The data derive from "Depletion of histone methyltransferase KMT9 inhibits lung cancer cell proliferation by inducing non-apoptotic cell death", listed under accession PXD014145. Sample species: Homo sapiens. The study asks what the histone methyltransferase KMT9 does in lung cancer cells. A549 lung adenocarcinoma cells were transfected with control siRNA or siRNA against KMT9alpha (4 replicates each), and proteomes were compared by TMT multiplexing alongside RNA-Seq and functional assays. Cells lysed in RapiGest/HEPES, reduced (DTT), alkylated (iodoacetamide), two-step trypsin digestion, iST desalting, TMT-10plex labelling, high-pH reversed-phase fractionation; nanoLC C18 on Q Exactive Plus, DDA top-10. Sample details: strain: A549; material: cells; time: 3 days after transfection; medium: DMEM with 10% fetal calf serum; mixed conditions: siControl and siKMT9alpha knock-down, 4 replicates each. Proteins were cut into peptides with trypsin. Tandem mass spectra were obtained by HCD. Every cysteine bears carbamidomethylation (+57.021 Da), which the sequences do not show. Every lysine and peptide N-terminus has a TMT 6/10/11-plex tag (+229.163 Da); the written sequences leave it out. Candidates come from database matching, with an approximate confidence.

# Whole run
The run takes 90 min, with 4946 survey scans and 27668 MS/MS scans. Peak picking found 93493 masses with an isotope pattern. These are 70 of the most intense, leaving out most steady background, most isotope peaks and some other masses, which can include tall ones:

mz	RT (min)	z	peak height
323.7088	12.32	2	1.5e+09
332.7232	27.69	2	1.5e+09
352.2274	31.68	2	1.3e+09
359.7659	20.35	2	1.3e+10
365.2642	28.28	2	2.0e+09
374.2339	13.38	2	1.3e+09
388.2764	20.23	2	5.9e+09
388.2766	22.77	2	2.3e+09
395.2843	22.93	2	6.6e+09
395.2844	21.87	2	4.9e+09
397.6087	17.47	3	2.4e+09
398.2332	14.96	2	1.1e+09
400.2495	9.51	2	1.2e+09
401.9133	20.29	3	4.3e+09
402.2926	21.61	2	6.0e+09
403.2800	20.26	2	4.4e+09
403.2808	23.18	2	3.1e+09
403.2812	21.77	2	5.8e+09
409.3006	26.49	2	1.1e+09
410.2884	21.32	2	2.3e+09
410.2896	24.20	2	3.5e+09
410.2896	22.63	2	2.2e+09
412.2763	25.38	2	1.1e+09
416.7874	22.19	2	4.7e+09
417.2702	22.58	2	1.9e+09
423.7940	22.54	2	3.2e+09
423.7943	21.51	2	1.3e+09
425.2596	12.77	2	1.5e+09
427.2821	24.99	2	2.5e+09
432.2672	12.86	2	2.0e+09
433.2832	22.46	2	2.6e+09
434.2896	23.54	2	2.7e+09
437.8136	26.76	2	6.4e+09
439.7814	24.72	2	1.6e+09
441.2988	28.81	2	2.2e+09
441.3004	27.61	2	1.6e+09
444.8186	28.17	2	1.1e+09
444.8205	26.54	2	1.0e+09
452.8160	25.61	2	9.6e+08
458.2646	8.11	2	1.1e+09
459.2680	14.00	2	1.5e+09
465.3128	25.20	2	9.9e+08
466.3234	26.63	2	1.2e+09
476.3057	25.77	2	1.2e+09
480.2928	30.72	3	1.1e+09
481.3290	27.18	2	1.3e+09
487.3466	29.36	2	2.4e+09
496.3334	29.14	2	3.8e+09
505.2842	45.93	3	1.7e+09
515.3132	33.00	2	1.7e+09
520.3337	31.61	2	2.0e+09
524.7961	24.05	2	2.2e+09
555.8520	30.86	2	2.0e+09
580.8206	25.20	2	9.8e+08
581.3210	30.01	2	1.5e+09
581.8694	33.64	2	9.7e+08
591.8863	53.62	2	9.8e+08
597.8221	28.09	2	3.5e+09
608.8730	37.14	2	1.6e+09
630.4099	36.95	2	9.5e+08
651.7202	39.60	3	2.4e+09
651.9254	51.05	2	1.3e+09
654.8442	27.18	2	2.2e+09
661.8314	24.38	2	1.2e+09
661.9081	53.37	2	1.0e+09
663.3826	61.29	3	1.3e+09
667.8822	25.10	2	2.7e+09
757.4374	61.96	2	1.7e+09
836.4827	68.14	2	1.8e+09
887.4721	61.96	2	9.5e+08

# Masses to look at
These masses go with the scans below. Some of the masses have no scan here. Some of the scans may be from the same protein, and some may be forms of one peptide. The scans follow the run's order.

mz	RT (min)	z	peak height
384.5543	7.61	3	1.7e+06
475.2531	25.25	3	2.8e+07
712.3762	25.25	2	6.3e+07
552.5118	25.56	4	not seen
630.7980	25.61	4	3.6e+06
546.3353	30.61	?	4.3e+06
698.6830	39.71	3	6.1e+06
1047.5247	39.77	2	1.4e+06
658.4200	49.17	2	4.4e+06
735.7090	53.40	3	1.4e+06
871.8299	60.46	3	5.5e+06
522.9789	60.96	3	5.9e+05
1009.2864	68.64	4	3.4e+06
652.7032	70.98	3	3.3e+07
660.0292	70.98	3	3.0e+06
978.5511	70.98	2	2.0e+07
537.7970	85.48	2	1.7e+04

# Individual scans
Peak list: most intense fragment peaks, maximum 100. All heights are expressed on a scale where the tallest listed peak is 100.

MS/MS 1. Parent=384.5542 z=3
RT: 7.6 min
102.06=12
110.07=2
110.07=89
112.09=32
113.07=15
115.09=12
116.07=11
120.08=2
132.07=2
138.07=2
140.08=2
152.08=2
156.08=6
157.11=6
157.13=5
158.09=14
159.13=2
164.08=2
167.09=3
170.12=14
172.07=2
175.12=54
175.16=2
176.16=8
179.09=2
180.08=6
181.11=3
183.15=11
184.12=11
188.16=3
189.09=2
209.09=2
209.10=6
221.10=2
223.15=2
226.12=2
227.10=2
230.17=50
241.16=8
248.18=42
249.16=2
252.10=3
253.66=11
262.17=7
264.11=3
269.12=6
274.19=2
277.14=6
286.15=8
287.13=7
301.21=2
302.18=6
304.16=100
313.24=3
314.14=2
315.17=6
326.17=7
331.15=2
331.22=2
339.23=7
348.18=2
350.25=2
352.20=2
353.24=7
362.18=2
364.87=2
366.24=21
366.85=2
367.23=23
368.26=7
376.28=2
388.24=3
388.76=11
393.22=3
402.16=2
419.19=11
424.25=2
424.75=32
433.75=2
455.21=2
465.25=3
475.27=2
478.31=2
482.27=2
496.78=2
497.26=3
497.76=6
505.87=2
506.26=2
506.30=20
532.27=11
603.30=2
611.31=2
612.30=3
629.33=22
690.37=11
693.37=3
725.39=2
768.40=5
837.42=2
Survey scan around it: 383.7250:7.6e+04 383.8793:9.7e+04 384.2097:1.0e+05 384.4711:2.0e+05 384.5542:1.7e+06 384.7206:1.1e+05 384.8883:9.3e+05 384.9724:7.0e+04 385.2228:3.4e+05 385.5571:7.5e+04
Top candidate: HRPLDER
ID confidence: 99%
Protein: WASH complex subunit 1 (WASHC1, A8K0Z3) (or a close relative)
Fragment ions: [(175.12, "y1"), (304.16, "y2"), (419.19, "y3"), (532.27, "y4"), (629.33, "y5"), (315.17, "y5²⁺"), (393.22, "y6²⁺"), (367.23, "b1"), (184.12, "b1²⁺"), (262.17, "b2²⁺"), (424.75, "b5²⁺"), (157.11, "y1-H2O"), (158.09, "y1-NH3"), (286.15, "y2-H2O"), (287.13, "y2-NH3"), (402.16, "y3-NH3"), (611.31, "y5-H2O"), (612.30, "y5-NH3"), (768.40, "y6-NH3"), (506.30, "b2-NH3"), (253.66, "b2-NH3²⁺"), (302.18, "b3-NH3²⁺"), (339.23, "a1"), (326.17, "int(PLD)"), (455.21, "int(PLDE)"), (482.27, "int(RPLD)"), (102.06, "Imm-E"), (110.07, "Imm-H"), (112.09, "Imm-R-NH3"), (230.17, "whole tag")]

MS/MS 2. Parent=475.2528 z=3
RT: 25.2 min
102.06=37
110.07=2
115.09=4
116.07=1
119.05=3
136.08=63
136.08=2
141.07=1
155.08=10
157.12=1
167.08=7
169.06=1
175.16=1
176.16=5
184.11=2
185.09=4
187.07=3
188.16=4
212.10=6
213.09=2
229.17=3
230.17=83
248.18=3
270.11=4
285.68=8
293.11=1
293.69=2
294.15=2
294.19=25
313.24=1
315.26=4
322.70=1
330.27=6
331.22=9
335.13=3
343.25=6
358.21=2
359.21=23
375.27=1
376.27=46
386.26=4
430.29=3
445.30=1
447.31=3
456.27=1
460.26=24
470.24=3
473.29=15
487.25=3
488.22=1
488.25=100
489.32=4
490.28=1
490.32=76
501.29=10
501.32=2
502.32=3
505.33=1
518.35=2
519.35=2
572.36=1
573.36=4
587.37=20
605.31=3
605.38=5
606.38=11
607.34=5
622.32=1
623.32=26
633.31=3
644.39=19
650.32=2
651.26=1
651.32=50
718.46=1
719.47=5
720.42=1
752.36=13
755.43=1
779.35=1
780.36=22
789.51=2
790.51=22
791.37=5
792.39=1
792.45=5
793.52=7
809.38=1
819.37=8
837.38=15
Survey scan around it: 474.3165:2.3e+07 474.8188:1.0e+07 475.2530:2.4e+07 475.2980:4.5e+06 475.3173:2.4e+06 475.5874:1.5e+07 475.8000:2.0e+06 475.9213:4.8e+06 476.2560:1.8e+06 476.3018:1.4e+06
Top candidate: EEYEGPNK
ID confidence: 99%
Protein: Splicing factor, proline- and glutamine-rich (SFPQ, P23246)
Fragment ions: [(376.27, "y1"), (490.32, "y2"), (587.37, "y3"), (294.19, "y3²⁺"), (644.39, "y4"), (322.70, "y4²⁺"), (359.21, "b1"), (488.25, "b2"), (651.32, "b3"), (780.36, "b4"), (837.38, "b5"), (473.29, "y2-NH3"), (285.68, "y3-NH3²⁺"), (755.43, "y5-H2O"), (470.24, "b2-H2O"), (633.31, "b3-H2O"), (819.37, "b5-H2O"), (331.22, "a1"), (460.26, "a2"), (623.32, "a3"), (752.36, "a4"), (809.38, "a5"), (155.08, "int(GP)"), (169.06, "int(EG-H2O)"), (184.11, "int(PN-CO)"), (187.07, "int(EG)"), (212.10, "int(PN)"), (293.11, "int(EY)"), (102.06, "Imm-E"), (136.08, "Imm-Y"), (230.17, "whole tag")]

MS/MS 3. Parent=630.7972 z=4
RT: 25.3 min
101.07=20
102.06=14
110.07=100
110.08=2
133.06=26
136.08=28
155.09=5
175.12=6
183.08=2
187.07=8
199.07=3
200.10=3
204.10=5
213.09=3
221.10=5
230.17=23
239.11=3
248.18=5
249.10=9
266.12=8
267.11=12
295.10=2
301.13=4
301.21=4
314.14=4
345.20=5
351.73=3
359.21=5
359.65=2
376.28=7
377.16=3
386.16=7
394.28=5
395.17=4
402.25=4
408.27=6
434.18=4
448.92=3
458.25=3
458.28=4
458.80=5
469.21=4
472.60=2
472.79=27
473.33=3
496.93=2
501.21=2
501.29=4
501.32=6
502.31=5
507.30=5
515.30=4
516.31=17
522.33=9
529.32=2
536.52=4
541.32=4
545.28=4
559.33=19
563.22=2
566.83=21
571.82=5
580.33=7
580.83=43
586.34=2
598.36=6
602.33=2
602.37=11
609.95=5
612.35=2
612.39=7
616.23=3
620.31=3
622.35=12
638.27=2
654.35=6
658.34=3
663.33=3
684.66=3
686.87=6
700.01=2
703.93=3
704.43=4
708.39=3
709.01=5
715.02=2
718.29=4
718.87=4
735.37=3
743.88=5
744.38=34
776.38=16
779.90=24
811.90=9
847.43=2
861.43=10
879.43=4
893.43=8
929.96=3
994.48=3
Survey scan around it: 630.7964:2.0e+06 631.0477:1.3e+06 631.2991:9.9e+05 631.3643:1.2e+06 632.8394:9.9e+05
Top candidate: DKLESEM[Oxidation]EDAYHEHQAN
ID confidence: 99%
Protein: Splicing factor, proline- and glutamine-rich (SFPQ, P23246)
Fragment ions: [(133.06, "y1"), (204.10, "y2"), (469.21, "y4"), (345.20, "b1"), (351.73, "b2²⁺"), (408.27, "b3²⁺"), (472.79, "b4²⁺"), (516.31, "b5²⁺"), (580.83, "b6²⁺"), (654.35, "b7²⁺"), (718.87, "b8²⁺"), (776.38, "b9²⁺"), (811.90, "b10²⁺"), (893.43, "b11²⁺"), (684.66, "b13³⁺"), (187.07, "y2-NH3"), (314.14, "y3-H2O"), (718.29, "y6-NH3"), (359.65, "y6-NH3²⁺"), (507.30, "b5-H2O²⁺"), (571.82, "b6-H2O²⁺"), (200.10, "int(QA)"), (239.11, "int(HE-CO)"), (249.10, "int(HE-H2O)"), (266.12, "int(HQ)"), (267.11, "int(HE)"), (301.13, "int(YH)"), (377.16, "int(EHQ-H2O)"), (395.17, "int(EHQ)"), (501.21, "int(AYHE)"), (101.07, "Imm-Q"), (102.06, "Imm-E"), (110.07, "Imm-H"), (136.08, "Imm-Y"), (230.17, "whole tag")]

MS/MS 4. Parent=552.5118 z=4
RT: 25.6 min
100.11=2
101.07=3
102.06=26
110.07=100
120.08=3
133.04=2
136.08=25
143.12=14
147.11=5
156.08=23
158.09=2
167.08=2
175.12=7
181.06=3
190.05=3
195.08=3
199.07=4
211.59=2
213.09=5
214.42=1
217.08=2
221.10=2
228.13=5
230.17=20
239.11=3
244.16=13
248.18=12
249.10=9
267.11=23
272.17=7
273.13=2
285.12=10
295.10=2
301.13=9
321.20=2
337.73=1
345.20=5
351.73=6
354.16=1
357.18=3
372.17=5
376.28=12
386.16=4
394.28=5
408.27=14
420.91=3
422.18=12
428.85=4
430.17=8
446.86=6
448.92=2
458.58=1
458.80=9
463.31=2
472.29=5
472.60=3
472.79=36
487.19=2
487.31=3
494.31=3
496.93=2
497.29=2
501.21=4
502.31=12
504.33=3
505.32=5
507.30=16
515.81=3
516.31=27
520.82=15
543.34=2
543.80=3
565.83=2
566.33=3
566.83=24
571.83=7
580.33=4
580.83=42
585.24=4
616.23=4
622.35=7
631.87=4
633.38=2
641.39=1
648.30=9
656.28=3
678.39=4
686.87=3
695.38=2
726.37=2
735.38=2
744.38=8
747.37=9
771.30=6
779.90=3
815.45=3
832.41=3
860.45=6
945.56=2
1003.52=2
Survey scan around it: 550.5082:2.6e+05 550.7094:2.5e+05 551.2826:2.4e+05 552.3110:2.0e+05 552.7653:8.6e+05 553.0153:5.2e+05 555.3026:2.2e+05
Relative to scan 3, the neutral mass is about 313.14 Da lighter. Recurring here: scan 3's b1, b2²⁺, b3²⁺, b4²⁺, b5²⁺ and b6²⁺. Shifted by that mass: scan 3's y4 to 156.08 (y1 here).
Top candidate: DKLESEM[Oxidation]EDAYHEH
ID confidence: 99%
Protein: Splicing factor, proline- and glutamine-rich (SFPQ, P23246)
Fragment ions: [(156.08, "y1"), (285.12, "y2"), (422.18, "y3"), (211.59, "y3²⁺"), (585.24, "y4"), (656.28, "y5"), (771.30, "y6"), (386.16, "y6²⁺"), (345.20, "b1"), (351.73, "b2²⁺"), (408.27, "b3²⁺"), (472.79, "b4²⁺"), (516.31, "b5²⁺"), (580.83, "b6²⁺"), (267.11, "y2-H2O"), (507.30, "b5-H2O²⁺"), (571.83, "b6-H2O²⁺"), (199.07, "int(ES-H2O)"), (217.08, "int(ES)"), (273.13, "int(YH-CO)"), (301.13, "int(YH)"), (372.17, "int(AYH)"), (430.17, "int(YHE)"), (487.19, "int(DAYH)"), (501.21, "int(AYHE)"), (102.06, "Imm-E"), (110.07, "Imm-H"), (136.08, "Imm-Y"), (230.17, "whole tag")]

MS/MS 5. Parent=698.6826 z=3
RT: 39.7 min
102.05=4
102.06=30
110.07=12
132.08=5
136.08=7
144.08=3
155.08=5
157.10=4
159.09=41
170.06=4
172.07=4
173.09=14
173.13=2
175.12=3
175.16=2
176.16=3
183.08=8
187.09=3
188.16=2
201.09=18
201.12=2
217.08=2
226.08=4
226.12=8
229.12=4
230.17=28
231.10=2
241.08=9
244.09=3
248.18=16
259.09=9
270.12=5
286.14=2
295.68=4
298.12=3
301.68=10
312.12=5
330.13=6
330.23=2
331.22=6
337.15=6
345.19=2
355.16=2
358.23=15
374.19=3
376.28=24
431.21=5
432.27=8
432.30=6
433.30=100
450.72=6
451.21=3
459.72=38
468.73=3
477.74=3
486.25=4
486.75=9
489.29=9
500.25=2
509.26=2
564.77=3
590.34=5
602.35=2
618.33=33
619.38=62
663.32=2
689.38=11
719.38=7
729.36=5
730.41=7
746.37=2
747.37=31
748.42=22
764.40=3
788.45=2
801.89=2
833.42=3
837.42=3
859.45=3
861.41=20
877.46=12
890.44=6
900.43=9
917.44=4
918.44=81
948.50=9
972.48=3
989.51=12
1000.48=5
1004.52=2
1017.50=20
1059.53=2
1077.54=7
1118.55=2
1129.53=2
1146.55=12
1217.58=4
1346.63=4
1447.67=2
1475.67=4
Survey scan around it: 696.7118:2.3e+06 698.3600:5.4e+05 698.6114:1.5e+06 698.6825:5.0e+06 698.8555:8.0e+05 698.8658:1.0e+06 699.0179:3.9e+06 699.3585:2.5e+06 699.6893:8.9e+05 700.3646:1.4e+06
Top candidate: TTGEENGVEAEEWGK
ID confidence: 99%
Protein: Dynamin-1-like protein (DNM1L, O00429)
Fragment ions: [(376.28, "y1"), (433.30, "y2"), (619.38, "y3"), (748.42, "y4"), (877.46, "y5"), (948.50, "y6"), (1077.54, "y7"), (331.22, "b1"), (432.27, "b2"), (489.29, "b3"), (618.33, "b4"), (747.37, "b5"), (861.41, "b6"), (918.44, "b7"), (1017.50, "b8"), (1146.55, "b9"), (1217.58, "b10"), (1346.63, "b11"), (1475.67, "b12"), (602.35, "y3-NH3"), (301.68, "y3-NH3²⁺"), (730.41, "y4-H2O"), (859.45, "y5-H2O"), (1059.53, "y7-H2O"), (729.36, "b5-H2O"), (900.43, "b7-H2O"), (1000.48, "b8-NH3"), (1129.53, "b9-NH3"), (590.34, "a4"), (719.38, "a5"), (833.42, "a6"), (890.44, "a7"), (989.51, "a8"), (1118.55, "a9"), (1447.67, "a12"), (144.08, "int(NG-CO)"), (157.10, "int(GV)"), (172.07, "int(NG)"), (173.09, "int(EA-CO)"), (183.08, "int(EA-H2O)"), (201.09, "int(EA)"), (201.12, "int(VE-CO)"), (226.08, "int(EN-H2O)"), (229.12, "int(VE)"), (231.10, "int(EE-CO)"), (241.08, "int(EE-H2O)"), (244.09, "int(EN)"), (259.09, "int(EE)"), (286.14, "int(GVE)"), (312.12, "int(EAE-H2O)"), (330.13, "int(EAE)"), (102.06, "Imm-E"), (159.09, "Imm-W"), (230.17, "whole tag")]

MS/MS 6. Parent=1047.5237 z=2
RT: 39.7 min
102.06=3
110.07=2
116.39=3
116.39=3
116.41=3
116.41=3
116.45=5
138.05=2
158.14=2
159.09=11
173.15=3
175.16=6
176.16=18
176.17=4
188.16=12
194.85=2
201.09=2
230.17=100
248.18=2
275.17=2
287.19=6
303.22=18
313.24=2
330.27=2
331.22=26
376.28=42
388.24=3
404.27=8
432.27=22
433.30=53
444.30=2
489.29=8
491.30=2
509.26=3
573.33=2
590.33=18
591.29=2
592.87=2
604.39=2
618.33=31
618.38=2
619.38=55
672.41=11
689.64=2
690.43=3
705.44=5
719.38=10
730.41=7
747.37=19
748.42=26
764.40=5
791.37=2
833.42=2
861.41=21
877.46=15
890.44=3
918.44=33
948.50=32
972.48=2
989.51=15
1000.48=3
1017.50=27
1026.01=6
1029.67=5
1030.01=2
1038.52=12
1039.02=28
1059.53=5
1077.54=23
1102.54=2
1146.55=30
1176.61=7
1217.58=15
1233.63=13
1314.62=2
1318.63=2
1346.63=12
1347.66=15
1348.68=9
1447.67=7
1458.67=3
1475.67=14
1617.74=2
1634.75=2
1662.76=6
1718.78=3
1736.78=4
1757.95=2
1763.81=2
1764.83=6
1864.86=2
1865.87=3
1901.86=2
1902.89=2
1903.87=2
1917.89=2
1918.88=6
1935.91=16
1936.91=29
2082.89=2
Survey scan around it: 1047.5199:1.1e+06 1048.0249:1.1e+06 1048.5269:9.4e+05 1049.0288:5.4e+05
The same neutral mass as scan 5, at another charge and at about the same time. Shared peaks include scan 5's b12, y1, y2, y3, y4, y5, y6 and y7.
Top candidate: TTGEENGVEAEEWGK
ID confidence: 99%
Protein: Dynamin-1-like protein (DNM1L, O00429)
Fragment ions: [(376.28, "y1"), (433.30, "y2"), (619.38, "y3"), (748.42, "y4"), (877.46, "y5"), (948.50, "y6"), (1077.54, "y7"), (1176.61, "y8"), (1233.63, "y9"), (331.22, "b1"), (432.27, "b2"), (489.29, "b3"), (618.33, "b4"), (747.37, "b5"), (861.41, "b6"), (918.44, "b7"), (1017.50, "b8"), (1146.55, "b9"), (1217.58, "b10"), (1346.63, "b11"), (1475.67, "b12"), (1718.78, "b14"), (730.41, "y4-H2O"), (1059.53, "y7-H2O"), (1000.48, "b8-NH3"), (303.22, "a1"), (404.27, "a2"), (590.33, "a4"), (719.38, "a5"), (833.42, "a6"), (890.44, "a7"), (989.51, "a8"), (1318.63, "a11"), (1447.67, "a12"), (1038.52, "p-H2O²⁺"), (1039.02, "p-NH3²⁺"), (201.09, "int(EA)"), (102.06, "Imm-E"), (159.09, "Imm-W"), (230.17, "whole tag")]

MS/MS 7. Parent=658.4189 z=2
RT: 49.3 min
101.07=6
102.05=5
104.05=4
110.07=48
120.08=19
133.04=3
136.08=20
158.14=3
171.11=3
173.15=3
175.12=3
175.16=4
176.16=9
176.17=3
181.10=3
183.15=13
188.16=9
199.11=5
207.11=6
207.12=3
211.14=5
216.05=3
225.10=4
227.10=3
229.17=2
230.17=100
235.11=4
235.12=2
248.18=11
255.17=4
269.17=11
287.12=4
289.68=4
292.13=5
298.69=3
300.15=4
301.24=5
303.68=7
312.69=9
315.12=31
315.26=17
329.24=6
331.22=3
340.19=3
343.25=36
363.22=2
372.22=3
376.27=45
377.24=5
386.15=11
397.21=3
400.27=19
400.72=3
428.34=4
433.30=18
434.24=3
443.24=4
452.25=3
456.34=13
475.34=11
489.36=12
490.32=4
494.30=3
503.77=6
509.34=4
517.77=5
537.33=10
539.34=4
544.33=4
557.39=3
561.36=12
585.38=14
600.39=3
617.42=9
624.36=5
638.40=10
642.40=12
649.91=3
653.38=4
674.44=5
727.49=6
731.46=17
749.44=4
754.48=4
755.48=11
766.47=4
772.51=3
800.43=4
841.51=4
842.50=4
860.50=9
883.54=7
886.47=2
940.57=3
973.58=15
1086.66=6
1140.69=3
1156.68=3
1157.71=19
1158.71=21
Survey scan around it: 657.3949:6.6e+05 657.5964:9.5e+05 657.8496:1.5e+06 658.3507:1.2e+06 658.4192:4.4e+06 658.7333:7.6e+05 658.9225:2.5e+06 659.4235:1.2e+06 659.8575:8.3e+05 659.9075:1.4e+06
Top candidate: LLEGLQGK
ID confidence: 99%
Protein: E3 ubiquitin-protein ligase HERC2 (HERC2, O95714)
Fragment ions: [(376.27, "y1"), (433.30, "y2"), (561.36, "y3"), (674.44, "y4"), (731.46, "y5"), (860.50, "y6"), (973.58, "y7"), (343.25, "b1"), (456.34, "b2"), (585.38, "b3"), (642.40, "b4"), (755.48, "b5"), (883.54, "b6"), (940.57, "b7"), (544.33, "y3-NH3"), (315.26, "a1"), (428.34, "a2"), (557.39, "a3"), (727.49, "a5"), (649.91, "p-NH3²⁺"), (300.15, "int(LEG)"), (101.07, "Imm-Q"), (102.05, "Imm-E"), (230.17, "whole tag")]

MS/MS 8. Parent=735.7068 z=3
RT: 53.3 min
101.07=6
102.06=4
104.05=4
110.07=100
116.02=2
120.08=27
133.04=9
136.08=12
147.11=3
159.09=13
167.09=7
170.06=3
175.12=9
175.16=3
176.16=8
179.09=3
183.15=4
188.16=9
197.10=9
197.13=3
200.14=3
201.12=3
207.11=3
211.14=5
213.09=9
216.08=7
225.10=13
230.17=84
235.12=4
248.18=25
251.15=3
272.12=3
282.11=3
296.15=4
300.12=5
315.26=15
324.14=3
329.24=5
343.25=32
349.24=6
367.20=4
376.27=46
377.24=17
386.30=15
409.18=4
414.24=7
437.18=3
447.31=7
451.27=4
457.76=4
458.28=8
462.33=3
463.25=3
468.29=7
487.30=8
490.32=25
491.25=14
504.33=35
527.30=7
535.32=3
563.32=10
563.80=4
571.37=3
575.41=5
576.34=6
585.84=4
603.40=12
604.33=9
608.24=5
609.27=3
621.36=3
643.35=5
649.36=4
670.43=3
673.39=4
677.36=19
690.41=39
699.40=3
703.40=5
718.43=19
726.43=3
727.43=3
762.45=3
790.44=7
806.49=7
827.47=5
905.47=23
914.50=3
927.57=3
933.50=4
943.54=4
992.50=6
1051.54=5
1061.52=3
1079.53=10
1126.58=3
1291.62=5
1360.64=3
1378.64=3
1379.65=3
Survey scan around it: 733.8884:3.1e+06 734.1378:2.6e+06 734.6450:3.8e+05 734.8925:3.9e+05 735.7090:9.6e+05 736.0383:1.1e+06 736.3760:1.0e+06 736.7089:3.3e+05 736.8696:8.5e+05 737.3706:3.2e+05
Top candidate: FWNLDSSPDSHWQK
ID confidence: 99%
Protein: WD repeat-containing protein 62 (WDR62, O43379)
Fragment ions: [(376.27, "y1"), (504.33, "y2"), (690.41, "y3"), (827.47, "y4"), (414.24, "y4²⁺"), (914.50, "y5"), (457.76, "y5²⁺"), (1126.58, "y7"), (563.80, "y7²⁺"), (377.24, "b1"), (563.32, "b2"), (677.36, "b3"), (790.44, "b4"), (905.47, "b5"), (992.50, "b6"), (1079.53, "b7"), (1291.62, "b9"), (1378.64, "b10"), (487.30, "y2-NH3"), (673.39, "y3-NH3"), (1061.52, "b7-H2O"), (1360.64, "b10-H2O"), (349.24, "a1"), (535.32, "a2"), (649.36, "a3"), (762.45, "a4"), (1051.54, "a7"), (197.10, "int(SH-CO)"), (213.09, "int(PD)"), (225.10, "int(SH)"), (272.12, "int(SSP)"), (282.11, "int(SPD-H2O)"), (296.15, "int(HW-CO)"), (300.12, "int(SPD)"), (324.14, "int(HW)"), (437.18, "int(PDSH)"), (101.07, "Imm-Q"), (110.07, "Imm-H"), (120.08, "Imm-F"), (159.09, "Imm-W"), (230.17, "whole tag"), (1379.65, "b10 iso1")]

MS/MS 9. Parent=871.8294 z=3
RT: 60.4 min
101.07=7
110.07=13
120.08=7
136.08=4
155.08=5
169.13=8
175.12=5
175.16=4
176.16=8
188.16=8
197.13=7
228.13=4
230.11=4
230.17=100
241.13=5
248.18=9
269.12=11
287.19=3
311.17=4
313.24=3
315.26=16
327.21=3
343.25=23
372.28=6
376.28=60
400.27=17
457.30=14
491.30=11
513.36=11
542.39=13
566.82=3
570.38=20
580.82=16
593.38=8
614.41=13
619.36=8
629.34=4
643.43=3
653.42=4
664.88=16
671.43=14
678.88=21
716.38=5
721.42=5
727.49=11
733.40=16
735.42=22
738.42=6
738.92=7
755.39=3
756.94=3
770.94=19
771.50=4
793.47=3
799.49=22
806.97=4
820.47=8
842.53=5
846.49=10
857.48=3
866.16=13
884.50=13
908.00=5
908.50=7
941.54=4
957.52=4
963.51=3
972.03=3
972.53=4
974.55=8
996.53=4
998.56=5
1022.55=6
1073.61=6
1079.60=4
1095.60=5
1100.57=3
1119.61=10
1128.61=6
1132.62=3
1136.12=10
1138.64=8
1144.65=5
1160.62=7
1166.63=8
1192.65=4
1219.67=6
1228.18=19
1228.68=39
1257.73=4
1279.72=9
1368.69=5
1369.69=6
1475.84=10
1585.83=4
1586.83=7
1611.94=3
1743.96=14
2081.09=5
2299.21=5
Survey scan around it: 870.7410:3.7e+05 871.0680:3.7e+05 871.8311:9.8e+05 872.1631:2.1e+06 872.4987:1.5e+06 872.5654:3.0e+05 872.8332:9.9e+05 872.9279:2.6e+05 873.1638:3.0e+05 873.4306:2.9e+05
Top candidate: unidentified

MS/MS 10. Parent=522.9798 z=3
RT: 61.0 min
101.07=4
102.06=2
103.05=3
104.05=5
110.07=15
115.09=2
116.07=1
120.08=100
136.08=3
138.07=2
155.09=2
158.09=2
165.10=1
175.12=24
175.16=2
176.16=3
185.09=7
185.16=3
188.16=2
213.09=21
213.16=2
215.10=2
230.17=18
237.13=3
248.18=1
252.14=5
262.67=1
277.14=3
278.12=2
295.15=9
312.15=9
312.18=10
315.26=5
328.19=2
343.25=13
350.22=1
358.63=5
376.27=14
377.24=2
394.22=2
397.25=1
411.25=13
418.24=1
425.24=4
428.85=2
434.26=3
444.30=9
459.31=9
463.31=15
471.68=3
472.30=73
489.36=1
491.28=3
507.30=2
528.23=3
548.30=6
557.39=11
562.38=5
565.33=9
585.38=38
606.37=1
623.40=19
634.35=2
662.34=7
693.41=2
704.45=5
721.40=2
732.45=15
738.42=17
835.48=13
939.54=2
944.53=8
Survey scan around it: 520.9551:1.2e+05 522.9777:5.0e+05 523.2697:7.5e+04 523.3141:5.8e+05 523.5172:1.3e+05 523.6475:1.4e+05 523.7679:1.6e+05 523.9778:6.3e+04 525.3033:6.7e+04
Top candidate: LEIFPDVLVHR
ID confidence: 99%
Protein: E3 ubiquitin-protein ligase HERC2 (HERC2, O95714)
Fragment ions: [(175.12, "y1"), (312.18, "y2"), (411.25, "y3"), (262.67, "y4²⁺"), (623.40, "y5"), (738.42, "y6"), (835.48, "y7"), (418.24, "y7²⁺"), (328.19, "y8³⁺"), (343.25, "b1"), (472.30, "b2"), (585.38, "b3"), (732.45, "b4"), (944.53, "b6"), (158.09, "y1-NH3"), (295.15, "y2-NH3"), (394.22, "y3-NH3"), (507.30, "y4-NH3"), (606.37, "y5-NH3"), (721.40, "y6-NH3"), (315.26, "a1"), (444.30, "a2"), (557.39, "a3"), (704.45, "a4"), (185.09, "int(PD-CO)"), (185.16, "int(VL-CO)"), (213.09, "int(PD)"), (213.16, "int(VL)"), (215.10, "int(DV)"), (237.13, "int(VH)"), (312.15, "int(PDV)"), (350.22, "int(LVH)"), (425.24, "int(PDVL)"), (102.06, "Imm-E"), (110.07, "Imm-H"), (120.08, "Imm-F"), (230.17, "whole tag")]

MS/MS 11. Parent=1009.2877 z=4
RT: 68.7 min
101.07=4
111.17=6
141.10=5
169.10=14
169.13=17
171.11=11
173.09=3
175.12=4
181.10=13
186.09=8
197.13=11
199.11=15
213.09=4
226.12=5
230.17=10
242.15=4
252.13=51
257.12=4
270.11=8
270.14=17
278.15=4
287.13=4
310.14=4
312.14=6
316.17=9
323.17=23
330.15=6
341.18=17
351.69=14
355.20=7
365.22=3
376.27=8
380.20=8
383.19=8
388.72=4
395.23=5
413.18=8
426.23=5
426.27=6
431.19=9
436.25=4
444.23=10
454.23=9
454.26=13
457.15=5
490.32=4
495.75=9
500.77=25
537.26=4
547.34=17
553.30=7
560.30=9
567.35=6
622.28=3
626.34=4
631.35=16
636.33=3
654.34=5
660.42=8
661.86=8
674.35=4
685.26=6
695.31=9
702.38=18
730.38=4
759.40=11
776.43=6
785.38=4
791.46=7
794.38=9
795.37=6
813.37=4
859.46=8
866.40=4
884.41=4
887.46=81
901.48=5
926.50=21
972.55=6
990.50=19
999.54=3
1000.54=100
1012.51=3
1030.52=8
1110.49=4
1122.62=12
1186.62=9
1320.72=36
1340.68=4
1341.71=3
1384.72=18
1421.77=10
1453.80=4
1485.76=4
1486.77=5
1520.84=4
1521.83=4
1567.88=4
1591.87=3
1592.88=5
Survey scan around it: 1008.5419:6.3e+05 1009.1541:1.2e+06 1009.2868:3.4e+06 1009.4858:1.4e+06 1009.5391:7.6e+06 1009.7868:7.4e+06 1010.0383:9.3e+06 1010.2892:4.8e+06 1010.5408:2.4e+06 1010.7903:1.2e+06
Top candidate: AMQAAGQIPATALLPTMTPDGLAVTPTPVPVVGSQM[Oxidation]TR
ID confidence: 90%
Protein: Splicing factor U2AF 65 kDa subunit (U2AF2, P26368)
Fragment ions: [(175.12, "y1"), (695.31, "y6"), (794.38, "y7"), (990.50, "y9"), (495.75, "y9²⁺"), (1186.62, "y11"), (1384.72, "y13"), (1485.76, "y14"), (901.48, "y36⁴⁺"), (560.30, "b3"), (631.35, "b4"), (702.38, "b5"), (759.40, "b6"), (887.46, "b7"), (1000.54, "b8"), (1453.80, "b13"), (730.38, "y7-CH4SO"), (926.50, "y9-CH4SO"), (1122.62, "y11-CH4SO"), (1320.72, "y13-CH4SO"), (1421.77, "y14-CH4SO"), (1520.84, "y15-CH4SO"), (1591.87, "y16-CH4SO"), (859.46, "a7"), (972.55, "a8"), (242.15, "int(GLA)"), (252.13, "int(PAT-H2O)"), (257.12, "int(AGQ)"), (270.11, "int(PDG)"), (270.14, "int(PAT)"), (312.14, "int(PTM-H2O)"), (330.15, "int(PTM)"), (341.18, "int(PATA)"), (383.19, "int(PDGL)"), (395.23, "int(PTPV)"), (431.19, "int(PTMT)"), (454.23, "int(PDGLA)"), (454.26, "int(PATAL)"), (553.30, "int(PDGLAV)"), (567.35, "int(PATALL)"), (101.07, "Imm-Q"), (230.17, "whole tag"), (1486.77, "y14 iso1"), (1521.83, "y15-CH4SO iso1"), (1592.88, "y16-CH4SO iso1")]

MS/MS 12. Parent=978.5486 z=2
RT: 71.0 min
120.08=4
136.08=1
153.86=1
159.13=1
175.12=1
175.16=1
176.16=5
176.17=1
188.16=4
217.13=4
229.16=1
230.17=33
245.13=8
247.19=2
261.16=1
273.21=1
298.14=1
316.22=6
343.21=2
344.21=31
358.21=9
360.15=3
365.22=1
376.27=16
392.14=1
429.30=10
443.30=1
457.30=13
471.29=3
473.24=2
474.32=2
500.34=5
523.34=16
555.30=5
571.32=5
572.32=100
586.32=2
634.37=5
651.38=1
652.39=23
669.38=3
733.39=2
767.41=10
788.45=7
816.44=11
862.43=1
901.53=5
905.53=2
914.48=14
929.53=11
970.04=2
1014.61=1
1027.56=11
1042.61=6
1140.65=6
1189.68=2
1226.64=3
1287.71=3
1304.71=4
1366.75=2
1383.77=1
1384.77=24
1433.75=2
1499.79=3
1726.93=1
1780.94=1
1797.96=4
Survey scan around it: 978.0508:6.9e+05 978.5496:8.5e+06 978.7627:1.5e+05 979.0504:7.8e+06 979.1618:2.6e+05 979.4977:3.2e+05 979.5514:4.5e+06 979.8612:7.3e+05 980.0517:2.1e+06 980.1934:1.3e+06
Top candidate: NLDPFLLFDEFK
ID confidence: 99%
Protein: Pirin (PIR, O00625)
Fragment ions: [(376.27, "y1"), (523.34, "y2"), (652.39, "y3"), (767.41, "y4"), (914.48, "y5"), (1027.56, "y6"), (1140.65, "y7"), (1287.71, "y8"), (1384.77, "y9"), (1499.79, "y10"), (344.21, "b1"), (457.30, "b2"), (572.32, "b3"), (669.38, "b4"), (816.44, "b5"), (929.53, "b6"), (1042.61, "b7"), (1189.68, "b8"), (1304.71, "b9"), (1433.75, "b10"), (634.37, "y3-H2O"), (1366.75, "y9-H2O"), (555.30, "b3-NH3"), (316.22, "a1"), (429.30, "a2"), (788.45, "a5"), (901.53, "a6"), (1014.61, "a7"), (970.04, "p-NH3²⁺"), (217.13, "int(PF-CO)"), (245.13, "int(PF)"), (261.16, "int(FL)"), (358.21, "int(PFL)"), (360.15, "int(DPF)"), (392.14, "int(FDE)"), (471.29, "int(PFLL)"), (473.24, "int(LDPF)"), (733.39, "int(PFLLFD)"), (120.08, "Imm-F"), (230.17, "whole tag")]

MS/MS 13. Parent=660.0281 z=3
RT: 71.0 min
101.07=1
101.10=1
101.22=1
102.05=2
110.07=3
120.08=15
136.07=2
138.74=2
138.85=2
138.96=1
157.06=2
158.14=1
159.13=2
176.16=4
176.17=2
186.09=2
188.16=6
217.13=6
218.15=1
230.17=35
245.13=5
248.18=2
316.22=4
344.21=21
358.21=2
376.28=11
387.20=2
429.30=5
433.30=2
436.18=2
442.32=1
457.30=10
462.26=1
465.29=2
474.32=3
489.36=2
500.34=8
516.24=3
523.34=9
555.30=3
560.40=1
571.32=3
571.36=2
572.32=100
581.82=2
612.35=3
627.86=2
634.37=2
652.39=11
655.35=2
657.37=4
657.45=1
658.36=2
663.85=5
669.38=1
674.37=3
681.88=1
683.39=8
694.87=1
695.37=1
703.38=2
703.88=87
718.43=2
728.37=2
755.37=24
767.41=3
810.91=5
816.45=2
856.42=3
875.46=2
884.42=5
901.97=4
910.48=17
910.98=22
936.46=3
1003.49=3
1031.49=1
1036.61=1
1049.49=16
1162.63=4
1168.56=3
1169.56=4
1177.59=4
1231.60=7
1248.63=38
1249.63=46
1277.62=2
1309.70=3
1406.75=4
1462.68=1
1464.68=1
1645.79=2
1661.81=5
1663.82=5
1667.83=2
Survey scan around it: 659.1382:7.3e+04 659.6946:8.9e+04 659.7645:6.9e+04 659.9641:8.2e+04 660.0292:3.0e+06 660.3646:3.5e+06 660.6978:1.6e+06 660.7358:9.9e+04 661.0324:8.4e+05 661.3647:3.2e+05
Against scan 12, this peptide measures about 21.98 Da heavier. The peaks in common include that scan's b1, b2, b3, b4, b5, y1, y2 and y3. Shifted by that mass: scan 12's y5 to 936.46, y7 to 1162.63, y8 to 1309.70, y9 to 1406.75.
Top candidate: NLDPFLLFDEFK with a sodium ion in place of a proton (+21.982 Da) (unlocalised)
ID confidence: 90%
Protein: Pirin (PIR, O00625)
Fragment ions: [(376.28, "y1"), (523.34, "y2"), (652.39, "y3"), (936.46, "y5"), (1162.63, "y7"), (581.82, "y7²⁺"), (1309.70, "y8"), (655.35, "y8²⁺"), (1406.75, "y9"), (703.88, "y9²⁺"), (344.21, "b1"), (457.30, "b2"), (572.32, "b3"), (669.38, "b4"), (816.45, "b5"), (634.37, "y3-H2O"), (694.87, "y9-H2O²⁺"), (695.37, "y9-NH3²⁺"), (555.30, "b3-NH3"), (316.22, "a1"), (429.30, "a2"), (217.13, "int(PF-CO)"), (245.13, "int(PF)"), (358.21, "int(PFL)"), (755.37, "int(PFLLFD[Cation:Na])"), (102.05, "Imm-E"), (120.08, "Imm-F"), (230.17, "whole tag")]

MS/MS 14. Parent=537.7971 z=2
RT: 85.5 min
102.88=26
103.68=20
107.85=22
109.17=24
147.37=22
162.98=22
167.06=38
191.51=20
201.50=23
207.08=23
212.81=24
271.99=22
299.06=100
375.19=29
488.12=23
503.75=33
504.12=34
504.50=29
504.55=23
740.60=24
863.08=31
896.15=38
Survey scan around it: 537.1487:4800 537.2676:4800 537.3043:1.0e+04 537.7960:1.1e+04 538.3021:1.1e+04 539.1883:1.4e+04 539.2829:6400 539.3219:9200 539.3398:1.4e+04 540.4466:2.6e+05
Top candidate: none found

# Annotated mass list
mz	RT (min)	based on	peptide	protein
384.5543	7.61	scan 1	HRPLDER	WASHC1 (or a close relative)
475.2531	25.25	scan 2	EEYEGPNK	SFPQ
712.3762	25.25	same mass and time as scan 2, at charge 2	EEYEGPNK	SFPQ
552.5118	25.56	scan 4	DKLESEM[Oxidation]EDAYHEH	SFPQ
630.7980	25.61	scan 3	DKLESEM[Oxidation]EDAYHEHQAN	SFPQ
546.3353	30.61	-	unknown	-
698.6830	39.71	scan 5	TTGEENGVEAEEWGK	DNM1L
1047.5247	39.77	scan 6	TTGEENGVEAEEWGK	DNM1L
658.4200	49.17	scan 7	LLEGLQGK	HERC2
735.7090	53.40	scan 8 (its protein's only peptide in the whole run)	FWNLDSSPDSHWQK	WDR62 (rests on one peptide)
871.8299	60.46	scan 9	unknown	-
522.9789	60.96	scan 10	LEIFPDVLVHR	HERC2
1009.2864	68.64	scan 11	AMQAAGQIPATALLPTMTPDGLAVTPTPVPVVGSQM[Oxidation]TR	U2AF2
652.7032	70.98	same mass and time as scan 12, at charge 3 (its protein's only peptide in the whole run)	NLDPFLLFDEFK	PIR (rests on one peptide)
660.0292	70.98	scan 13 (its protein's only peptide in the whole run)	NLDPFLLFDEFK, carrying a sodium ion in place of a proton (+21.982 Da) at an undetermined site	PIR (rests on one peptide)
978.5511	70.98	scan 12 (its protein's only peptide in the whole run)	NLDPFLLFDEFK	PIR (rests on one peptide)
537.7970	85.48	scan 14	unknown	-

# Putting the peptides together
- Scans 2, 3 and 4: 3 peptides of Splicing factor, proline- and glutamine-rich (SFPQ, P23246). These scans cover residues 517-533 and 696-703 of its 707 residues.
- Scans 7 and 10: 2 peptides of E3 ubiquitin-protein ligase HERC2 (HERC2, O95714). These scans cover residues 702-709 and 2822-2832 of its 4834 residues.